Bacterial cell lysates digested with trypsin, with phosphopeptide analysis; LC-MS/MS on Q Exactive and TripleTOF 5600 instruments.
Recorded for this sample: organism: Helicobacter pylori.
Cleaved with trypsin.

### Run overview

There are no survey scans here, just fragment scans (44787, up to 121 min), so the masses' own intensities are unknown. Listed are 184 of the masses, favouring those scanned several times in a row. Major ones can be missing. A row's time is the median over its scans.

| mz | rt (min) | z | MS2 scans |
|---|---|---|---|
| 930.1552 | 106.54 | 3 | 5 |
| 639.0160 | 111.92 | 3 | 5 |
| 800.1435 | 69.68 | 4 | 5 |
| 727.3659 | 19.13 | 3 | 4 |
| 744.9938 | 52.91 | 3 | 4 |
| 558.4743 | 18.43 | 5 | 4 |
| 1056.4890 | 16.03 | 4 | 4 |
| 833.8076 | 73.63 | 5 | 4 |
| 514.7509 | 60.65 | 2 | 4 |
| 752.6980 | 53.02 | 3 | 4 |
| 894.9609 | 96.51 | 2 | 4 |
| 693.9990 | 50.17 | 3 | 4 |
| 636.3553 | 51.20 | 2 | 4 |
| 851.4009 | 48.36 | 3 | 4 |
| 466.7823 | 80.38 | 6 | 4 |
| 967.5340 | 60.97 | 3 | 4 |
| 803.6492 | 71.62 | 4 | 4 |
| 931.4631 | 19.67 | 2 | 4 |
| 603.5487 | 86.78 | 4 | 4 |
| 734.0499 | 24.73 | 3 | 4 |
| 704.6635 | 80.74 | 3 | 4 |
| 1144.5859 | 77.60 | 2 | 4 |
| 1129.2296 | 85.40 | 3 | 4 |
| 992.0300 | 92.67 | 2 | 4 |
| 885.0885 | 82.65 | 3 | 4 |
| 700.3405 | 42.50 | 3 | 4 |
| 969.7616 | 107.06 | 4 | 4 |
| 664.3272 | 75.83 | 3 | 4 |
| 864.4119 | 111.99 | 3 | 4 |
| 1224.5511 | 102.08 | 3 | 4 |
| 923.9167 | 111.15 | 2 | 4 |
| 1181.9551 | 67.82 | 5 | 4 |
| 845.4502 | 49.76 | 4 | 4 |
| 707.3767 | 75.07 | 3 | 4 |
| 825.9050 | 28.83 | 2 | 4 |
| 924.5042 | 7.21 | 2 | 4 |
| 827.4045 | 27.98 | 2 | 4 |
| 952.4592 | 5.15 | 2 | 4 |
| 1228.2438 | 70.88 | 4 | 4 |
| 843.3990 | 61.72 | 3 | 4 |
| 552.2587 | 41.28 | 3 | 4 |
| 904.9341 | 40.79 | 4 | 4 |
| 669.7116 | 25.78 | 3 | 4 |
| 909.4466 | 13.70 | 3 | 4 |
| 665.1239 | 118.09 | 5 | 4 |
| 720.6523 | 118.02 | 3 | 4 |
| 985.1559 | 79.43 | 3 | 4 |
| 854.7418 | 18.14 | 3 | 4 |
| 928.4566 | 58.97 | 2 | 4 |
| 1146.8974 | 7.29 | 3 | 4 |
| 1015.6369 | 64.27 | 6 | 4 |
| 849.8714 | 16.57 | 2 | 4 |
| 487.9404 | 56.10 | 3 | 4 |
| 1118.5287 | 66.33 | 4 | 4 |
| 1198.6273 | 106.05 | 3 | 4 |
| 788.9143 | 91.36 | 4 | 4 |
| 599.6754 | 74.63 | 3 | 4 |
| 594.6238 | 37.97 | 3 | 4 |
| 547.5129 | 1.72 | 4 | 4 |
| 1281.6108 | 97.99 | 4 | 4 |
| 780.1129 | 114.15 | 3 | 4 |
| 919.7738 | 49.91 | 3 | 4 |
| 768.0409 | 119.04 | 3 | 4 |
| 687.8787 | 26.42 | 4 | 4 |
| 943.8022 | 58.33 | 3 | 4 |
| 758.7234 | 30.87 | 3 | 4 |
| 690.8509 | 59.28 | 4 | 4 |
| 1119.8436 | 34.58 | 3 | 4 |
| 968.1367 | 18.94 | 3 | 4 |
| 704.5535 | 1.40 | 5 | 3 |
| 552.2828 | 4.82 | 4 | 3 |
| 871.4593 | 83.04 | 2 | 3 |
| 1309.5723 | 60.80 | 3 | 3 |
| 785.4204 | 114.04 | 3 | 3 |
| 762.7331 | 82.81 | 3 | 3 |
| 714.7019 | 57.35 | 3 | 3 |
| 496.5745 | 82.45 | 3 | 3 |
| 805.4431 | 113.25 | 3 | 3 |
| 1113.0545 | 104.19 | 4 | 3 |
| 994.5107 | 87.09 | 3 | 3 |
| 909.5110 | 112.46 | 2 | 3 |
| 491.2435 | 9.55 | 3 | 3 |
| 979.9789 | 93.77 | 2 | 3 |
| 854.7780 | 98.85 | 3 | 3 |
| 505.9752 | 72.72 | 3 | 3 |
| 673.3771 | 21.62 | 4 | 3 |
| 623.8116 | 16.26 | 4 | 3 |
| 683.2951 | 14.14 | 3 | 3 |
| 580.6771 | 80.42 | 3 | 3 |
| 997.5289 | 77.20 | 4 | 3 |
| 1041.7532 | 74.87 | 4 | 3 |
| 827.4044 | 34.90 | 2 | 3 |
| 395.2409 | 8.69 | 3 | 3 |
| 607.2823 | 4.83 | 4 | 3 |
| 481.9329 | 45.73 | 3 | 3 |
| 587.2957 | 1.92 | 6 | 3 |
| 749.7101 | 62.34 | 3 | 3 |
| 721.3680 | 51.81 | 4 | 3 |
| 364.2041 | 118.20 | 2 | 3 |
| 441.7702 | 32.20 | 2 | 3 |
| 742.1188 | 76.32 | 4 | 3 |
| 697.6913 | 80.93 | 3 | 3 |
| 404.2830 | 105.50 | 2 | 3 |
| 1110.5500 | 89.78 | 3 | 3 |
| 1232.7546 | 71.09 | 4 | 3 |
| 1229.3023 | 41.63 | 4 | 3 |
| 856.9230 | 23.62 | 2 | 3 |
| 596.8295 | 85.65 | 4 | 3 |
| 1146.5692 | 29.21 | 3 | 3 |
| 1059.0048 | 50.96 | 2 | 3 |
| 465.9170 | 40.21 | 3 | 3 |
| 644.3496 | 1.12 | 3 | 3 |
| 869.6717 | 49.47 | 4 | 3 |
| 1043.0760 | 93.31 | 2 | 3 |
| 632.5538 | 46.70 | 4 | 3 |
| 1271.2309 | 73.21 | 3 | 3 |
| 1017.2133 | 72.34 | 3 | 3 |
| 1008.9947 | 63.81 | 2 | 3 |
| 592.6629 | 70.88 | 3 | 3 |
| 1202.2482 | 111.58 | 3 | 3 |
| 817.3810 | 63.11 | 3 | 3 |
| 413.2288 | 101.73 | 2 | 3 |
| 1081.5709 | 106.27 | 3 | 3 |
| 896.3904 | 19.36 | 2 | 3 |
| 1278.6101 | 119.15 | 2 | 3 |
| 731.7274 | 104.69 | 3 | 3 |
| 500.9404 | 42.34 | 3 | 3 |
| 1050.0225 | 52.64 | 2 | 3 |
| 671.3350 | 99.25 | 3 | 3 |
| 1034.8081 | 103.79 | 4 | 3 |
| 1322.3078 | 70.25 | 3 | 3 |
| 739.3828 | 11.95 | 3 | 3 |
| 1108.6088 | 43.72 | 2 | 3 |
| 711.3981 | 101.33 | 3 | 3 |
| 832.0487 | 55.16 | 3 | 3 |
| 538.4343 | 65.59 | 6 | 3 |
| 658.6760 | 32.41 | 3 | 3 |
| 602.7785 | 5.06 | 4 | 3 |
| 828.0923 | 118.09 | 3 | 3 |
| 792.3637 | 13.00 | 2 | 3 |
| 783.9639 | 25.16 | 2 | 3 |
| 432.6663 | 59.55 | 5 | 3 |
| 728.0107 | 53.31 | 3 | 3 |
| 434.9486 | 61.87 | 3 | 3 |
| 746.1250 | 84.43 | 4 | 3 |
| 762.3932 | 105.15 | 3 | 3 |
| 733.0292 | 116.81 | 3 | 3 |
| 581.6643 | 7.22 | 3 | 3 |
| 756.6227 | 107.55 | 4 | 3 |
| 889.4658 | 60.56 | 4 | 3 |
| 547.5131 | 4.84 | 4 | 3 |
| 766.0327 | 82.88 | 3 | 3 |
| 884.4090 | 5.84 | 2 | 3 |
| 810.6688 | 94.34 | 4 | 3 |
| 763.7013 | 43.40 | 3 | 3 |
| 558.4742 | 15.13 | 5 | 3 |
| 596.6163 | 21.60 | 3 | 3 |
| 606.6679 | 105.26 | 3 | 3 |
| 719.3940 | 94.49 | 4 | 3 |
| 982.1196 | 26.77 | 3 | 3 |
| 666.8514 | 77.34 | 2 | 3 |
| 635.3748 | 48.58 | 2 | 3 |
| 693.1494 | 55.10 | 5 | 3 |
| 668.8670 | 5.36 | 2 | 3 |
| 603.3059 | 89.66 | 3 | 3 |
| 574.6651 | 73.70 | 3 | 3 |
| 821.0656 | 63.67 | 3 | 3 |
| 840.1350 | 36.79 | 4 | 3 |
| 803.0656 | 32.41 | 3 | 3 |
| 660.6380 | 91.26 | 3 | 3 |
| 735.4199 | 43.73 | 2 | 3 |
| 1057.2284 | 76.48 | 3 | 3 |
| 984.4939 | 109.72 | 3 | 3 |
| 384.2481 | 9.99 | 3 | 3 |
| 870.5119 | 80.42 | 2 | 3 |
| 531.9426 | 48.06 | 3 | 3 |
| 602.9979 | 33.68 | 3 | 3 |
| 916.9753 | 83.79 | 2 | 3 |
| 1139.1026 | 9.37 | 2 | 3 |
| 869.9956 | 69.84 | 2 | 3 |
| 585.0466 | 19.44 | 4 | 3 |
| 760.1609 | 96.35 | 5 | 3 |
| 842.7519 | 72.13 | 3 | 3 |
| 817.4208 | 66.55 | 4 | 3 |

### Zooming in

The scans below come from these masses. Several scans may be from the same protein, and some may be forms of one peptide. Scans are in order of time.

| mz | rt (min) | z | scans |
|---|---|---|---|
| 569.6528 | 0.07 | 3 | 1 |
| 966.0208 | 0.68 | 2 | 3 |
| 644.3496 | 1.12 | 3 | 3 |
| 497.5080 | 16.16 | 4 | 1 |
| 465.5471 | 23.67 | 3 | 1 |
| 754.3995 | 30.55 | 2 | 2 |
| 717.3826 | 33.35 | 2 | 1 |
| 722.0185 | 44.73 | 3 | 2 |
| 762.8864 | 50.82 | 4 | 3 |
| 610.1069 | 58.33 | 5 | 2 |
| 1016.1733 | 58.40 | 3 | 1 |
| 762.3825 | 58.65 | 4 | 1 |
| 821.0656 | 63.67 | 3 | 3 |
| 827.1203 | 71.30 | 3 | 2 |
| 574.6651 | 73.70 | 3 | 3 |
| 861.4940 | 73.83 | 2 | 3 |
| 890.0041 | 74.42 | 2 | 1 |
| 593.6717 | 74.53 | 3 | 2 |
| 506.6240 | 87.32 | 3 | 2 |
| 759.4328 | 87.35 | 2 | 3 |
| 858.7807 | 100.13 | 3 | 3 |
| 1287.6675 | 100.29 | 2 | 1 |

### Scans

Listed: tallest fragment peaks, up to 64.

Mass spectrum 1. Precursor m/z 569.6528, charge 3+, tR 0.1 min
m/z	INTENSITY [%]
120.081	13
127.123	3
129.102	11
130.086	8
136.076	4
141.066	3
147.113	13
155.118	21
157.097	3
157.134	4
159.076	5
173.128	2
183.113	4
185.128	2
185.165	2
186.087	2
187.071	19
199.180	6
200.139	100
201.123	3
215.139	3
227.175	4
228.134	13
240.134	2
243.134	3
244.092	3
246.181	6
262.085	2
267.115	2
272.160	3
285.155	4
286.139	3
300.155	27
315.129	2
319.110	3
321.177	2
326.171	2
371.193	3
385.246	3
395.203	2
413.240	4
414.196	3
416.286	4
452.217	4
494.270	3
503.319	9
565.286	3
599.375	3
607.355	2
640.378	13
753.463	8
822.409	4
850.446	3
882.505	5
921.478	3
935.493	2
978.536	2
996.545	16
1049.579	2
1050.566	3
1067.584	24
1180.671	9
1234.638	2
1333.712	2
Peak labels:
* 129.102 = y1-H2O
* 130.086 = y1-NH3
* 147.113 = y1
* 157.097 = internal VG
* 157.134 = internal LA-CO
* 159.076 = internal GE-CO
* 185.128 = internal LA
* 186.087 = internal AN
* 187.071 = internal GE
* 199.180 = internal LL-CO
* 200.139 = a2
* 215.139 = internal EL-CO
* 227.175 = internal LL
* 228.134 = b2
* 243.134 = internal EL
* 244.092 = internal NE
* 246.181 = y2
* 285.155 = b3
* 286.139 = internal VGE
* 300.155 = internal GEL
* 315.129 = internal ANE
* 395.203 = internal LHSG
* 413.240 = internal GELL
* 414.196 = b4
* 416.286 = y4
* 503.319 = y5
* 753.463 = y7
* 882.505 = y8
* 978.536 = y9-H2O
* 996.545 = y9
* 1067.584 = b10
* 1180.671 = y11
Peptide call: (+57.02)-AVGELLANELHSGLVK
Estimated probability: 0.70
Other candidates: none
From: Bifunctional DNA-directed RNA polymerase subunit beta-beta' (rpoBC, O25806), if the peptide is right

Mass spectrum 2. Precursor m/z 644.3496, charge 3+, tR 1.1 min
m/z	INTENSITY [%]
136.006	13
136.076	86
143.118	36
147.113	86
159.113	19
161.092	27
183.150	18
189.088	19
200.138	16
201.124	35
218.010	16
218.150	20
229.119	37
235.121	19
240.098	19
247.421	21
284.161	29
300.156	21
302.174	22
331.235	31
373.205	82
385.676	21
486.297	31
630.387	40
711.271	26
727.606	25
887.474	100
Peak labels:
* 147.113 = y1
* 161.092 = a2
* 189.088 = b2
* 200.138 = y2-H2O
* 201.124 = y2-NH3
* 218.150 = y2
* 229.119 = internal ID
* 284.161 = b3-H2O
* 300.156 = internal AEV
* 302.174 = b3
* 331.235 = y3
* 373.205 = b4
* 486.297 = b5
* 630.387 = y6
* 887.474 = y8
Peptide call: TSIAIIDGSSVEQAEVLAK
Estimated probability: 0.99
Other candidates: none
From: a variant or close relative of Bifunctional DNA-directed RNA polymerase subunit beta-beta' (rpoBC, O25806)

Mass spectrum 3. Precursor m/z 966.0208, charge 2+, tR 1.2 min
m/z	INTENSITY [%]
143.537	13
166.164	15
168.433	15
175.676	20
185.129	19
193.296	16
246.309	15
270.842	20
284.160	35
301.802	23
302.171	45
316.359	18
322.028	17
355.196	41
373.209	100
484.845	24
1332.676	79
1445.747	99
Peak labels:
* 185.129 = internal IA
* 284.160 = b3-H2O
* 302.171 = b3
* 355.196 = b4-H2O
* 373.209 = b4
* 1332.676 = y13
* 1445.747 = y14
Peptide call: TSIAIIDGSSVEQAEVLAK
Estimated probability: 0.60
Other candidates: none
From: a variant or close relative of Bifunctional DNA-directed RNA polymerase subunit beta-beta' (rpoBC, O25806), if the peptide is right

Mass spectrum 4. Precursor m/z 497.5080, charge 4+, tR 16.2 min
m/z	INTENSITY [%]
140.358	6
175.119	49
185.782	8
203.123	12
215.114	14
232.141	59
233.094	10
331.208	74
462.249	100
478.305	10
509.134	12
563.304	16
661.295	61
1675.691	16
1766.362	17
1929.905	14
Peak labels:
* 175.119 = y1
* 215.114 = y2-NH3
* 232.141 = y2
* 233.094 = internal TM
* 331.208 = y3
* 462.249 = y4
* 661.295 = internal PERYD
Peptide call: KLFFDPERYDLTMVGR
Estimated probability: 0.90
Other candidates: none
From: Bifunctional DNA-directed RNA polymerase subunit beta-beta' (rpoBC, O25806)

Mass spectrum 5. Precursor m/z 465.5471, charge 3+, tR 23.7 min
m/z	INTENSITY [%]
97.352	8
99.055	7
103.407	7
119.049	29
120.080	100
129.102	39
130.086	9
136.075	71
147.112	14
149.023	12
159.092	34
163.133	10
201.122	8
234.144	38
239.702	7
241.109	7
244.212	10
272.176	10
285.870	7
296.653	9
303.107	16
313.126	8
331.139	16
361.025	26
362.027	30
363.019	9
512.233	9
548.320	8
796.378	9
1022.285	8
Peak labels:
* 120.080 = imm F
* 129.102 = y1-H2O
* 130.086 = y1-NH3
* 136.075 = imm Y
* 147.112 = y1
* 159.092 = imm W
* 234.144 = y2
* 313.126 = b3-H2O
* 331.139 = b3
* 512.233 = y4
Peptide call: GSWLYFEYDSK
Estimated probability: 0.90
Other candidates: none
From: Bifunctional DNA-directed RNA polymerase subunit beta-beta' (rpoBC, O25806)

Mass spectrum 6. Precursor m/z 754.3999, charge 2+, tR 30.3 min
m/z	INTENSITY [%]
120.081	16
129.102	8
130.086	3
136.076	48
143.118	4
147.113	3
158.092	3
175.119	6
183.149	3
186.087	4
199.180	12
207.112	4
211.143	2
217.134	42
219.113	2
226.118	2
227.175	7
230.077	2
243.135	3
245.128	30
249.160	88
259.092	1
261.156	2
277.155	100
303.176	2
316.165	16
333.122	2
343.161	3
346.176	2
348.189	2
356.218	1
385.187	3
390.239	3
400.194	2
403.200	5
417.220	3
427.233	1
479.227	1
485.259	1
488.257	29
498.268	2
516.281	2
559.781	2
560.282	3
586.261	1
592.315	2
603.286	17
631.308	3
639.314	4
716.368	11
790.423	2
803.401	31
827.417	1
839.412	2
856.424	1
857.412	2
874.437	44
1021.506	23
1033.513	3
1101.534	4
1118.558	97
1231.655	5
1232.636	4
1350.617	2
Peak labels:
* 120.081 = imm F
* 136.076 = imm Y
* 158.092 = y1-NH3
* 175.119 = y1
* 183.149 = internal IP-CO
* 186.087 = internal AN
* 199.180 = internal LI-CO
* 211.143 = internal IP
* 217.134 = internal PF-CO
* 219.113 = internal FA
* 227.175 = internal LI
* 245.128 = internal PF
* 249.160 = a2
* 277.155 = b2
* 303.176 = y2
* 316.165 = internal PFA
* 390.239 = b3
* 400.194 = y3-NH3
* 403.200 = internal PFAS
* 417.220 = y3
* 488.257 = y4
* 516.281 = internal PFASL
* 559.781 = y10++
* 560.282 = y10++ 13C
* 586.261 = y5-NH3
* 603.286 = y5
* 631.308 = internal PFASLD
* 716.368 = y6
* 803.401 = y7
* 856.424 = y8-H2O
* 857.412 = y8-NH3
* 874.437 = y8
* 1021.506 = y9
* 1101.534 = y10-NH3
* 1118.558 = y10
Peptide call: YLIPFASLDANQR
Estimated probability: 0.99
Other candidates: none
From: Bifunctional DNA-directed RNA polymerase subunit beta-beta' (rpoBC, O25806)

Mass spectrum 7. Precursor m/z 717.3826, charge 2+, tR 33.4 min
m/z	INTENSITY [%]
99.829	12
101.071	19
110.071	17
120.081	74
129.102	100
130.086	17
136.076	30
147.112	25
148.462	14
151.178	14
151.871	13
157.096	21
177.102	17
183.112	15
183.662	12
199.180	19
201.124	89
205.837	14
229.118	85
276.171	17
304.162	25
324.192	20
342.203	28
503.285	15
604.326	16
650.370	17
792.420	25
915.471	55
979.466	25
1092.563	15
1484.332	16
Peak labels:
* 101.071 = imm Q
* 129.102 = y1-H2O
* 130.086 = y1-NH3
* 147.112 = y1
* 201.124 = a2
* 229.118 = b2
* 324.192 = b3-H2O
* 342.203 = b3
* 503.285 = y4
* 604.326 = y5
* 979.466 = y8
* 1092.563 = y9
Peptide call: EVLLDM(+15.99)LTQLDK
Estimated probability: 0.50
Other candidates: EVILDM(+15.99)LTQLDK [0.50]
From: Bifunctional DNA-directed RNA polymerase subunit beta-beta' (rpoBC, O25806)

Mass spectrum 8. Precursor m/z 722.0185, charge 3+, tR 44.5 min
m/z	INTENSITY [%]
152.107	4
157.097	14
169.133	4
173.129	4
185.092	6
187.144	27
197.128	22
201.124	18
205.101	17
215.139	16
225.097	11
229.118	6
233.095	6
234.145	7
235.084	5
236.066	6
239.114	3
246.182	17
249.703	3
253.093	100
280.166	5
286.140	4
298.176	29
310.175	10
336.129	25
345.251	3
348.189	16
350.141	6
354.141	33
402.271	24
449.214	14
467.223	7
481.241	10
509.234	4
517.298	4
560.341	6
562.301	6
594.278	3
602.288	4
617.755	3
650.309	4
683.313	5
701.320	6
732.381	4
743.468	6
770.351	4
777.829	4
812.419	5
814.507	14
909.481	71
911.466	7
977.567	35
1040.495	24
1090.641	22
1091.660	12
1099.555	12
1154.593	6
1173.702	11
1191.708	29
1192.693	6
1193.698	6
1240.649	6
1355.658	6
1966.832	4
Peak labels:
* 187.144 = a2
* 197.128 = b2-H2O
* 215.139 = b2
* 234.145 = y2
* 298.176 = b3-H2O
* 348.189 = y3
* 560.341 = y5
* 562.301 = internal PHDLV
* 812.419 = y7
* 909.481 = y8
* 1240.649 = y11
* 1355.658 = y12
Peptide call: LTTMSGAFDSLMPHDLVNSK
Estimated probability: 0.90
Other candidates: none
From: Bifunctional DNA-directed RNA polymerase subunit beta-beta' (rpoBC, O25806)

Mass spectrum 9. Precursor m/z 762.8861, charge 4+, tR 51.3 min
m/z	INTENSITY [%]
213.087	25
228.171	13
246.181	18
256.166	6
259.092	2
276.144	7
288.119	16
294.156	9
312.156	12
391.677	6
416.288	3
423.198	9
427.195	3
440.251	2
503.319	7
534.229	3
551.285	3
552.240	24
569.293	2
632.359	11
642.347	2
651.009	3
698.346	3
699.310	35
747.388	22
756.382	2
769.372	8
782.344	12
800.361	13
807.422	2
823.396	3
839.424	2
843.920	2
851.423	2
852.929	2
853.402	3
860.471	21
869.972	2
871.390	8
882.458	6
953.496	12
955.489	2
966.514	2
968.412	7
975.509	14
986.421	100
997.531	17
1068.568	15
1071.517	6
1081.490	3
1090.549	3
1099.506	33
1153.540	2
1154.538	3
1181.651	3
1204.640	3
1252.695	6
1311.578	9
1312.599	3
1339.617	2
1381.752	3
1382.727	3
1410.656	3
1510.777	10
Peak labels:
* 213.087 = internal PD
* 228.171 = y2-H2O
* 246.181 = y2
* 256.166 = internal ALA
* 259.092 = internal EE
* 276.144 = b3-H2O
* 288.119 = internal TAD
* 294.156 = b3
* 312.156 = internal PDV
* 391.677 = b7-H2O++
* 416.288 = y4
* 423.198 = b4
* 427.195 = b8-H2O++
* 440.251 = internal PDVK
* 503.319 = y5
* 534.229 = b5-H2O
* 552.240 = b5
* 569.293 = internal PDVKE
* 632.359 = y6
* 699.310 = b6
* 747.388 = y7
* 782.344 = b7-H2O
* 800.361 = b7
* 860.471 = y8
* 871.390 = b8
* 966.514 = y18-H2O++
* 968.412 = b9-H2O
* 975.509 = y18++
* 986.421 = b9
* 997.531 = y9
* 1068.568 = y10
* 1071.517 = a10
* 1081.490 = b10-H2O
* 1099.506 = b10
* 1181.651 = y11
* 1252.695 = y12
* 1311.578 = b12
* 1410.656 = b13
* 1510.777 = y14
Peptide call: HGVEEFTADIPDVKEEALAHLDESGIVK
Estimated probability: 0.99
Other candidates: none
From: Bifunctional DNA-directed RNA polymerase subunit beta-beta' (rpoBC, O25806)

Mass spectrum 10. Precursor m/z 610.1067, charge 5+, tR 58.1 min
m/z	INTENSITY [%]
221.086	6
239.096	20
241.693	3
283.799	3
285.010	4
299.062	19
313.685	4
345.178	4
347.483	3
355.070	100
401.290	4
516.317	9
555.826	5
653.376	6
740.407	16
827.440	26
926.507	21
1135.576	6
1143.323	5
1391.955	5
Peak labels:
* 401.290 = y3
* 516.317 = y4
* 653.376 = y5
* 740.407 = y6
* 827.440 = y7
* 926.507 = y8
* 1135.576 = b10-NH3
Peptide call: QILVHADEFVHAGEAMTDGVVSSHDILR
Estimated probability: 0.60
Other candidates: none
From: a variant or close relative of Bifunctional DNA-directed RNA polymerase subunit beta-beta' (rpoBC, O25806), if the peptide is right

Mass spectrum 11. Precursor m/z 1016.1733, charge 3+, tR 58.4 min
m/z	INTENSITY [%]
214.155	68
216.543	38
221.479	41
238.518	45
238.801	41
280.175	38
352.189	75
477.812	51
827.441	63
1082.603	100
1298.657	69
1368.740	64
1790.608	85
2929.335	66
Peak labels:
* 214.155 = a2
* 827.441 = y7
* 1082.603 = y10
* 1298.657 = y12
Peptide call: QILVHADEFVHAGEAMTDGVVSSHDILR
Estimated probability: 0.60
Other candidates: none
From: a variant or close relative of Bifunctional DNA-directed RNA polymerase subunit beta-beta' (rpoBC, O25806), if the peptide is right

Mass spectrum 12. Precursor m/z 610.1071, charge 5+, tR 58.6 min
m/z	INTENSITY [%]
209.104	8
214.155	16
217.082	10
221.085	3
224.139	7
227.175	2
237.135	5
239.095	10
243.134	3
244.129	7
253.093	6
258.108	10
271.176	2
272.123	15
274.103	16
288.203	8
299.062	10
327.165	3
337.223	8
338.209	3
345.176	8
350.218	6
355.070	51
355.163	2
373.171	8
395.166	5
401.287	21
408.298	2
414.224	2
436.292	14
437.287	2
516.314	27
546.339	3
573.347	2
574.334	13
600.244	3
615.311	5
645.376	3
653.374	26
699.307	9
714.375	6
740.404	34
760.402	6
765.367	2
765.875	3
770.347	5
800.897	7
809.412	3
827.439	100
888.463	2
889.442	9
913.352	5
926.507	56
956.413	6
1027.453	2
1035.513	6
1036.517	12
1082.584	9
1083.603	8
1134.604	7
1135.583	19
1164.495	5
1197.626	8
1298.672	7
Peak labels:
* 209.104 = internal HA
* 214.155 = a2
* 217.082 = internal TD
* 224.139 = b2-H2O
* 227.175 = internal IL
* 237.135 = internal VH
* 253.093 = internal HD
* 258.108 = internal AGE
* 271.176 = y2-NH3
* 272.123 = internal DGV
* 274.103 = internal TDG
* 288.203 = y2
* 337.223 = b3-H2O
* 338.209 = b3-NH3
* 350.218 = internal LVH
* 373.171 = internal TDGV
* 395.166 = internal HAGE
* 401.287 = y3
* 414.224 = y7++
* 436.292 = b4-H2O
* 516.314 = y4
* 573.347 = b5-H2O
* 574.334 = b5-NH3
* 645.376 = b6-NH3
* 653.374 = y5
* 740.404 = y6
* 760.402 = b7-NH3
* 765.367 = b14-NH3++
* 765.875 = b14-NH3++ 13C
* 800.897 = b15-NH3++
* 809.412 = b15++
* 827.439 = y7
* 888.463 = b8-H2O
* 889.442 = b8-NH3
* 926.507 = y8
* 1036.517 = b9-NH3
* 1134.604 = b10-H2O
* 1135.583 = b10-NH3
* 1197.626 = y11
* 1298.672 = y12
Peptide call: QILVHADEFVHAGEAMTDGVVSSHDILR
Estimated probability: 0.90
Other candidates: none
From: a variant or close relative of Bifunctional DNA-directed RNA polymerase subunit beta-beta' (rpoBC, O25806)

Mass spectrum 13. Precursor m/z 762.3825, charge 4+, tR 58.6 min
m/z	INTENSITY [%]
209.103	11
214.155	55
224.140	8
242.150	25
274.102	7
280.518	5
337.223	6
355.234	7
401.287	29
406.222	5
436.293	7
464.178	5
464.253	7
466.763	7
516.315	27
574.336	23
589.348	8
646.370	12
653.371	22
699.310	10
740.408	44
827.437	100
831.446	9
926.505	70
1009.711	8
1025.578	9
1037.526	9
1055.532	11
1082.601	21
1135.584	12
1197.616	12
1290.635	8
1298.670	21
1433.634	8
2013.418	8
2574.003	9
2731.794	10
Same neutral mass as scan 12, in a different charge state and at about the same time. Recurring here: scan 12's y3, y4, y5, y6, y7, y8, y11 and y12.
Peak labels:
* 209.103 = internal HA
* 214.155 = a2
* 224.140 = b2-H2O
* 242.150 = b2
* 274.102 = internal TDG
* 337.223 = b3-H2O
* 355.234 = b3
* 401.287 = y3
* 436.293 = b4-H2O
* 516.315 = y4
* 574.336 = b5-NH3
* 653.371 = y5
* 740.408 = y6
* 827.437 = y7
* 926.505 = y8
* 1025.578 = y9
* 1082.601 = y10
* 1135.584 = b10-NH3
* 1197.616 = y11
* 1298.670 = y12
Peptide call: QILVHADEFVHAGEAMTDGVVSSHDILR
Estimated probability: 0.90
Other candidates: none
From: a variant or close relative of Bifunctional DNA-directed RNA polymerase subunit beta-beta' (rpoBC, O25806)
Probably co-isolated: EFNHPLFVAYAYNAGPGFLR, charge 3, m/z 761.72; its peaks: y5 589.348, y6 646.370, y8 831.446, b9 1055.532

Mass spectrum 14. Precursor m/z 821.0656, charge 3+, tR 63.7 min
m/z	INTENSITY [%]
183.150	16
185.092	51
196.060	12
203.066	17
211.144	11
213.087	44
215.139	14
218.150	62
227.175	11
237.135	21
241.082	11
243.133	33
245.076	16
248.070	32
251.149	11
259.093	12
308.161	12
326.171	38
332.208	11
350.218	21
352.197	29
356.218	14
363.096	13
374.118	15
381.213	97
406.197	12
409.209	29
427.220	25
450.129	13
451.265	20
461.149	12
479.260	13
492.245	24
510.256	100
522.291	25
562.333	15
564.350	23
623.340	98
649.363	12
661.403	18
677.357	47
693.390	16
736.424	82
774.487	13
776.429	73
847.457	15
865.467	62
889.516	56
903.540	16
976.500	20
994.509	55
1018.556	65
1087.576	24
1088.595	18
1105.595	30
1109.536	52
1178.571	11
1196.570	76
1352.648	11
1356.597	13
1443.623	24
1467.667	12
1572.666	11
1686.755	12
Peak labels:
* 183.150 = internal PL-CO
* 185.092 = a2
* 203.066 = internal SD
* 211.144 = internal PL
* 213.087 = b2
* 215.139 = internal LT
* 218.150 = y2
* 227.175 = internal LL
* 237.135 = internal HV
* 241.082 = internal EE-H2O
* 243.133 = internal LE
* 245.076 = internal DE
* 248.070 = internal SC(+57.02)
* 251.149 = internal IH
* 259.093 = internal EE
* 308.161 = b3-H2O
* 326.171 = b3
* 350.218 = internal IHV
* 352.197 = internal TIH
* 356.218 = internal ELL
* 363.096 = internal C(+57.02)SD
* 374.118 = internal DEE
* 381.213 = y3
* 406.197 = internal LEY
* 409.209 = b4-H2O
* 427.220 = b4
* 450.129 = internal SC(+57.02)SD
* 451.265 = internal TIHV
* 461.149 = internal SDEE
* 479.260 = internal HVLE
* 492.245 = y4-H2O
* 510.256 = y4
* 522.291 = b5-H2O
* 562.333 = internal PLTIH
* 623.340 = y5
* 649.363 = a6
* 661.403 = internal PLTIHV
* 677.357 = b6
* 736.424 = y6
* 776.429 = b7
* 847.457 = y7-H2O
* 865.467 = y7
* 889.516 = b8
* 976.500 = y8-H2O
* 994.509 = y8
* 1018.556 = b9
* 1087.576 = b10-H2O
* 1105.595 = b10
* 1109.536 = y9
* 1196.570 = y10
* 1352.648 = b12
* 1356.597 = y11
* 1443.623 = y12
* 1467.667 = b13
* 1572.666 = y13
Peptide call: DPLTIHVLESC(+57.02)SDEELLEYAK
Estimated probability: 0.99
Other candidates: none
From: a variant or close relative of Bifunctional DNA-directed RNA polymerase subunit beta-beta' (rpoBC, O25806)

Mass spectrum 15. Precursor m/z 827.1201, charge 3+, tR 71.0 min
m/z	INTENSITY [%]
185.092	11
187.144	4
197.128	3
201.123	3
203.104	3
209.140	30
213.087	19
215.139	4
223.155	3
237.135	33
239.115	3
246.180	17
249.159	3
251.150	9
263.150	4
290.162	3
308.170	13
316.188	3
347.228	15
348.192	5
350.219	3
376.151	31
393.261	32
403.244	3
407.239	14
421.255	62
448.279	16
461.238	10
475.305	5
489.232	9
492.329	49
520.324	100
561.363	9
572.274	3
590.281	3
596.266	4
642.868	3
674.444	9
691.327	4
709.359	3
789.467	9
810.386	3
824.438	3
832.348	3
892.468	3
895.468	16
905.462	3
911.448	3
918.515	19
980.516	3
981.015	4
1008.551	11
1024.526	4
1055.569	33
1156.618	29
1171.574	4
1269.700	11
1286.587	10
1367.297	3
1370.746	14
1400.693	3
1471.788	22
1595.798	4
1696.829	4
Peak labels:
* 185.092 = internal PD-CO
* 187.144 = internal IT-CO
* 197.128 = internal VP
* 201.123 = internal TV
* 203.104 = internal TT
* 209.140 = internal HV-CO
* 213.087 = internal PD
* 215.139 = internal IT
* 223.155 = internal LH-CO
* 237.135 = internal HV
* 239.115 = internal TH
* 246.180 = y2
* 251.150 = internal LH
* 308.170 = internal GLH
* 316.188 = internal ITT
* 347.228 = y3
* 350.219 = internal LHV
* 376.151 = internal PDY
* 393.261 = a4
* 403.244 = b4-H2O
* 407.239 = internal GLHV
* 421.255 = b4
* 448.279 = y4
* 489.232 = internal PDYI
* 492.329 = a5
* 520.324 = b5
* 561.363 = y5
* 590.281 = internal PDYIT
* 674.444 = y6
* 691.327 = internal PDYITT
* 789.467 = y7
* 895.468 = b8
* 918.515 = y8
* 980.516 = y17++
* 981.015 = y17++ 13C
* 1008.551 = b9
* 1055.569 = y9
* 1156.618 = y10
* 1269.700 = y11
* 1370.746 = y12
* 1471.788 = y13
Peptide call: LGLHVPDYITTLTHEDIITTVK
Estimated probability: 0.95
Other candidates: none
From: Bifunctional DNA-directed RNA polymerase subunit beta-beta' (rpoBC, O25806)

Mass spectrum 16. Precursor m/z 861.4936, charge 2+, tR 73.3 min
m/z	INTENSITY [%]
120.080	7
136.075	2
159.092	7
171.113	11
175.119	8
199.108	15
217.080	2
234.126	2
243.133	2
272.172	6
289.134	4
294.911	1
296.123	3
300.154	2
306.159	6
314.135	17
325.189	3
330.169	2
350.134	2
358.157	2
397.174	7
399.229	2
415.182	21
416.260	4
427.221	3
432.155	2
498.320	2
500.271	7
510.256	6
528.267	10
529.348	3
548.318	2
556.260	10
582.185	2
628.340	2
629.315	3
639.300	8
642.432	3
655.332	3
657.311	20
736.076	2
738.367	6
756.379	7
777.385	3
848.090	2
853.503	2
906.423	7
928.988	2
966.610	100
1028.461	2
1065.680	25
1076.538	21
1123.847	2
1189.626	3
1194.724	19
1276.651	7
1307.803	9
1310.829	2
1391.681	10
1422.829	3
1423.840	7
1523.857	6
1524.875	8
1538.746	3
Peak labels:
* 171.113 = a2
* 175.119 = y1
* 199.108 = b2
* 217.080 = internal TD
* 243.133 = internal LE
* 296.123 = internal PTD-H2O
* 300.154 = b3
* 314.135 = internal PTD
* 325.189 = internal PNL
* 330.169 = internal TDL
* 397.174 = b4-H2O
* 415.182 = b4
* 416.260 = y3
* 427.221 = internal PTDL
* 500.271 = a5
* 510.256 = b5-H2O
* 528.267 = b5
* 529.348 = y4
* 556.260 = internal PTDLE
* 629.315 = a6
* 639.300 = b6-H2O
* 642.432 = y5
* 655.332 = internal PTDLEV
* 657.311 = b6
* 738.367 = b7-H2O
* 756.379 = b7
* 966.610 = y8
* 1065.680 = y9
* 1194.724 = y10
* 1307.803 = y11
* 1422.829 = y12
Peptide call: TPTDLEVPNLLLLQR
Estimated probability: 0.99
Other candidates: none
From: Bifunctional DNA-directed RNA polymerase subunit beta-beta' (rpoBC, O25806)

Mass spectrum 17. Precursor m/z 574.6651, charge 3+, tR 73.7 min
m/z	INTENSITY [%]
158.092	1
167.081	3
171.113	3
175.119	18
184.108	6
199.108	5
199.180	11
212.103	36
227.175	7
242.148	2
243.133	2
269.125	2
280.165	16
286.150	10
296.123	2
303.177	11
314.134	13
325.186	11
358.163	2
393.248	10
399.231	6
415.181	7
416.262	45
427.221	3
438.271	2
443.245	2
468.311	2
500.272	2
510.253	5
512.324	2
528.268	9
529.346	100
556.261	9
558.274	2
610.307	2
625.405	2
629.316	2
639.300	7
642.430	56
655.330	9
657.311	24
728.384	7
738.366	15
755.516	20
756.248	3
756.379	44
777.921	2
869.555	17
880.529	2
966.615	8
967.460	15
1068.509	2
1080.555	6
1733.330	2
The same neutral mass as scan 16, in a different charge state and at about the same time. The peaks in common include that scan's b5, b6, b7, y1, y3, y4, y5 and y8.
Peak labels:
* 158.092 = y1-NH3
* 171.113 = a2
* 175.119 = y1
* 184.108 = internal PN-CO
* 199.108 = b2
* 199.180 = internal LL-CO
* 212.103 = internal PN
* 227.175 = internal LL
* 242.148 = internal LQ
* 243.133 = internal LE
* 286.150 = y2-NH3
* 296.123 = internal PTD-H2O
* 303.177 = y2
* 314.134 = internal PTD
* 325.186 = internal PNL
* 358.163 = internal DLE
* 399.231 = y3-NH3
* 415.181 = b4
* 416.262 = y3
* 427.221 = internal PTDL
* 438.271 = internal PNLL
* 500.272 = a5
* 510.253 = b5-H2O
* 512.324 = y4-NH3
* 528.268 = b5
* 529.346 = y4
* 556.261 = internal PTDLE
* 625.405 = y5-NH3
* 629.316 = a6
* 639.300 = b6-H2O
* 642.430 = y5
* 655.330 = internal PTDLEV
* 657.311 = b6
* 728.384 = a7
* 738.366 = b7-H2O
* 755.516 = y6
* 756.379 = b7
* 869.555 = y7
* 966.615 = y8
* 967.460 = b9
* 1080.555 = b10
Peptide call: TPTDLEVPNLLLLQR
Estimated probability: 0.95
Other candidates: none
From: Bifunctional DNA-directed RNA polymerase subunit beta-beta' (rpoBC, O25806)

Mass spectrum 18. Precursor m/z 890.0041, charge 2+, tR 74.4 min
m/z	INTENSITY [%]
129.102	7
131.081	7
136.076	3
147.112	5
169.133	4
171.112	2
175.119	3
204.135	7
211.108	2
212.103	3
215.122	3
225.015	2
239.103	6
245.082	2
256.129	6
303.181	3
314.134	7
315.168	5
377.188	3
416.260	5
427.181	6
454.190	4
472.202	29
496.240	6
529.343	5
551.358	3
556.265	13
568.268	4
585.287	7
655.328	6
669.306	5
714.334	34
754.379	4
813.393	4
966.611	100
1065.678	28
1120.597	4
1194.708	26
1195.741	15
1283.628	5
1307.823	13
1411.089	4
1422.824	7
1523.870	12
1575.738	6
Relative to scan 17, the neutral mass is about 57.02 Da heavier. Recurring here: that scan's y1, y2, y3, y4 and y8. Shifted by that mass: that scan's b2 to 256.129, b4 to 472.202, b5 to 585.287, b6 to 714.334, b7 to 813.393.
Peak labels:
* 131.081 = a1
* 175.119 = y1
* 212.103 = internal PN
* 256.129 = b2
* 303.181 = y2
* 314.134 = internal PTD
* 416.260 = y3
* 454.190 = b4-H2O
* 472.202 = b4
* 529.343 = y4
* 551.358 = internal PNLLL
* 585.287 = b5
* 655.328 = internal PTDLEV
* 714.334 = b6
* 813.393 = b7
* 966.611 = y8
* 1065.678 = y9
* 1194.708 = y10
* 1307.823 = y11
* 1422.824 = y12
* 1523.870 = y13
Peptide call: (+57.02)-TPTDLEVPNLLLLQR
Estimated probability: 0.70
Other candidates: none
From: Bifunctional DNA-directed RNA polymerase subunit beta-beta' (rpoBC, O25806), if the peptide is right

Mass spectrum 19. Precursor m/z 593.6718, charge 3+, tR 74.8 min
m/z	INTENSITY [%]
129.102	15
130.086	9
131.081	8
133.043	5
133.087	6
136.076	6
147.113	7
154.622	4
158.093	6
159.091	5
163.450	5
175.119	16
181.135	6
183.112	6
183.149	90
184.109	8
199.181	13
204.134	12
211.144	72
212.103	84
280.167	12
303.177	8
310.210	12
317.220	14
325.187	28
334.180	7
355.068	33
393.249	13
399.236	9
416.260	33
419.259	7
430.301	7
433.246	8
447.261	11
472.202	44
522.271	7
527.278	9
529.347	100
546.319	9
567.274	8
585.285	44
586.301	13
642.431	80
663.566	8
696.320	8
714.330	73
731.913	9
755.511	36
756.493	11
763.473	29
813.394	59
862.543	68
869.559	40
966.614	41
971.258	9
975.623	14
Relative to scan 17, the neutral mass is about 57.02 Da heavier. Recurring here: that scan's y1, y2, y3, y4, y5, y6, y7 and y8. Moved by the same mass: scan 17's b4 to 472.202, b5 to 585.285, b6 to 714.330, b7 to 813.394.
Peak labels:
* 131.081 = a1
* 158.093 = y1-NH3
* 175.119 = y1
* 184.109 = internal PN-CO
* 212.103 = internal PN
* 303.177 = y2
* 325.187 = internal PNL
* 399.236 = y3-NH3
* 416.260 = y3
* 472.202 = b4
* 529.347 = y4
* 567.274 = b5-H2O
* 585.285 = b5
* 642.431 = y5
* 696.320 = b6-H2O
* 714.330 = b6
* 755.511 = y6
* 813.394 = b7
* 869.559 = y7
* 966.614 = y8
Peptide call: (+57.02)-TPTDLEVPNLLLLQR
Estimated probability: 0.70
Other candidates: none
From: Bifunctional DNA-directed RNA polymerase subunit beta-beta' (rpoBC, O25806), if the peptide is right

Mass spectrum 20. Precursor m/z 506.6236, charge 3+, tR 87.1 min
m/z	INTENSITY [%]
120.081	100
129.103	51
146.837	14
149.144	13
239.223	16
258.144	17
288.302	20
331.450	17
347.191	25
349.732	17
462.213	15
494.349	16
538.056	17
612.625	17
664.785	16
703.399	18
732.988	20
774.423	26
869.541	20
Peak labels:
* 120.081 = imm F
* 129.103 = a2
* 258.144 = y2-H2O
* 347.191 = y3
* 703.399 = y7
* 774.423 = y8
Peptide call: VGFVDIIAGVTVAEK
Estimated probability: 0.60
Other candidates: none
From: a variant or close relative of Bifunctional DNA-directed RNA polymerase subunit beta-beta' (rpoBC, O25806), if the peptide is right

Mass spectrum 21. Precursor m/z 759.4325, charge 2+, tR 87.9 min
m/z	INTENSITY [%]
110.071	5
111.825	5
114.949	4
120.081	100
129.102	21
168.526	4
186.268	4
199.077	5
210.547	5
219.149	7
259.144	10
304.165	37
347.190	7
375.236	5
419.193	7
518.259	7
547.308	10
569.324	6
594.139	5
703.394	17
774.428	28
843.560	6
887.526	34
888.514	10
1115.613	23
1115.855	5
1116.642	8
Peak labels:
* 120.081 = imm F
* 129.102 = a2
* 304.165 = b3
* 347.190 = y3
* 419.193 = internal GFVD
* 518.259 = b5
* 547.308 = y5
* 703.394 = y7
* 774.428 = y8
* 887.526 = y9
* 1115.613 = y11
Peptide call: VGFVDIIAGVTVAEK
Estimated probability: 0.99
Other candidates: none
From: a variant or close relative of Bifunctional DNA-directed RNA polymerase subunit beta-beta' (rpoBC, O25806)

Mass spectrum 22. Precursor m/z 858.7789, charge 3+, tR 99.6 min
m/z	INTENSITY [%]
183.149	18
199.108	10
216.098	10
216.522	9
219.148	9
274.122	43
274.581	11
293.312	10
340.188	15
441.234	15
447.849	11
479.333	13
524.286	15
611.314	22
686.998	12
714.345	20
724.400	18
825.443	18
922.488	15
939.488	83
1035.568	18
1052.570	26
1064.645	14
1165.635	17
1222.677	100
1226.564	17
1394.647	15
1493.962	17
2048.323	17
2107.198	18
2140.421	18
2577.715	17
Peak labels:
* 199.108 = internal TP
* 216.098 = internal NT
* 274.122 = b2
* 340.188 = internal PIE
* 441.234 = internal PIET
* 524.286 = y4
* 611.314 = y5
* 714.345 = b6
* 724.400 = y6
* 825.443 = y7
* 922.488 = y17-NH3++
* 939.488 = y8
* 1052.570 = y9
* 1222.677 = y11
Peptide call: IC(+57.02)PIETPEGQNIGLINTLSTFTR
Estimated probability: 0.45
Other candidates: IC(+57.02)PIETPEGQNIGLLNTLSTFTR [0.45]
From: Bifunctional DNA-directed RNA polymerase subunit beta-beta' (rpoBC, O25806)

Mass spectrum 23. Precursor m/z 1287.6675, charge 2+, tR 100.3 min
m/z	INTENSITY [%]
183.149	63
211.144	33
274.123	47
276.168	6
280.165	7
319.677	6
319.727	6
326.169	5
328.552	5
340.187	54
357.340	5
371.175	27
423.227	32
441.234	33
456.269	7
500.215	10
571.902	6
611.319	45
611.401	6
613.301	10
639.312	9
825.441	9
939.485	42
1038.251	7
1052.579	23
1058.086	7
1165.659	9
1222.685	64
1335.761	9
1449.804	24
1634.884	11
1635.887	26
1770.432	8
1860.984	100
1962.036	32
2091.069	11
Peak labels:
* 183.149 = internal PI-CO
* 211.144 = internal PI
* 274.123 = b2
* 276.168 = y2
* 340.187 = internal PIE
* 371.175 = b3
* 441.234 = internal PIET
* 500.215 = internal C(+57.02)PIE
* 611.319 = y5
* 613.301 = b5
* 639.312 = internal PEGQNI
* 825.441 = y7
* 939.485 = y8
* 1052.579 = y9
* 1165.659 = y10
* 1222.685 = y11
* 1335.761 = y12
* 1449.804 = y13
* 1634.884 = y15
* 1860.984 = y17
* 1962.036 = y18
* 2091.069 = y19
Peptide call: IC(+57.02)PIETPEGQNIGLINTLSTFTR
Estimated probability: 0.50
Other candidates: IC(+57.02)PIETPEGQNIGLLNTLSTFTR [0.50]
From: Bifunctional DNA-directed RNA polymerase subunit beta-beta' (rpoBC, O25806)

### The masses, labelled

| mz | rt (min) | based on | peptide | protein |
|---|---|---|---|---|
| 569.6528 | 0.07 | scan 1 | (+57.02)-AVGELLANELHSGLVK (uncertain) | rpoBC, if the peptide is right |
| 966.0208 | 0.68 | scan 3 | TSIAIIDGSSVEQAEVLAK (uncertain) | a variant or close relative of rpoBC, if the peptide is right |
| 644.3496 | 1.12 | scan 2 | TSIAIIDGSSVEQAEVLAK | a variant or close relative of rpoBC |
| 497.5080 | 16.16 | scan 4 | KLFFDPERYDLTMVGR | rpoBC |
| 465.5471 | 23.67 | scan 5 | GSWLYFEYDSK | rpoBC |
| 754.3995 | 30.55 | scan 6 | YLIPFASLDANQR | rpoBC |
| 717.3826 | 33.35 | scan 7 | EVLLDM(+15.99)LTQLDK (I or L uncertain) | rpoBC |
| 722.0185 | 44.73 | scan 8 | LTTMSGAFDSLMPHDLVNSK | rpoBC |
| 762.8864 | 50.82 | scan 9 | HGVEEFTADIPDVKEEALAHLDESGIVK | rpoBC |
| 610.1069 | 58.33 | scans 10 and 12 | QILVHADEFVHAGEAMTDGVVSSHDILR | a variant or close relative of rpoBC |
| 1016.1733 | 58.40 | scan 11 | QILVHADEFVHAGEAMTDGVVSSHDILR (uncertain) | a variant or close relative of rpoBC, if the peptide is right |
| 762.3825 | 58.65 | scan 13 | QILVHADEFVHAGEAMTDGVVSSHDILR | a variant or close relative of rpoBC |
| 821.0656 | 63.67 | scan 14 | DPLTIHVLESC(+57.02)SDEELLEYAK | a variant or close relative of rpoBC |
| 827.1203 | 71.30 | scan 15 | LGLHVPDYITTLTHEDIITTVK | rpoBC |
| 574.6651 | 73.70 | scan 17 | TPTDLEVPNLLLLQR | rpoBC |
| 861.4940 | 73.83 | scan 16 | TPTDLEVPNLLLLQR | rpoBC |
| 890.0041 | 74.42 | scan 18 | (+57.02)-TPTDLEVPNLLLLQR (uncertain) | rpoBC, if the peptide is right |
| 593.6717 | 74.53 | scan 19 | (+57.02)-TPTDLEVPNLLLLQR (uncertain) | rpoBC, if the peptide is right |
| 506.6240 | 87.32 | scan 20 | VGFVDIIAGVTVAEK (uncertain) | a variant or close relative of rpoBC, if the peptide is right |
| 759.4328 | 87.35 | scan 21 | VGFVDIIAGVTVAEK | a variant or close relative of rpoBC |
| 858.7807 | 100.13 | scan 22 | IC(+57.02)PIETPEGQNIGLINTLSTFTR (I or L uncertain) | rpoBC |
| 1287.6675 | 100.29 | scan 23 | IC(+57.02)PIETPEGQNIGLINTLSTFTR (I or L uncertain) | rpoBC |

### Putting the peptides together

- Scans 2, 4, 5, 6, 7, 8, 9, 12, 13, 14, 15, 16, 17, 21, 22 and 23: 13 peptides of Bifunctional DNA-directed RNA polymerase subunit beta-beta' (rpoBC, O25806) or of its close relatives. Scans 1, 3, 10, 11, 18, 19 and 20 may belong here too.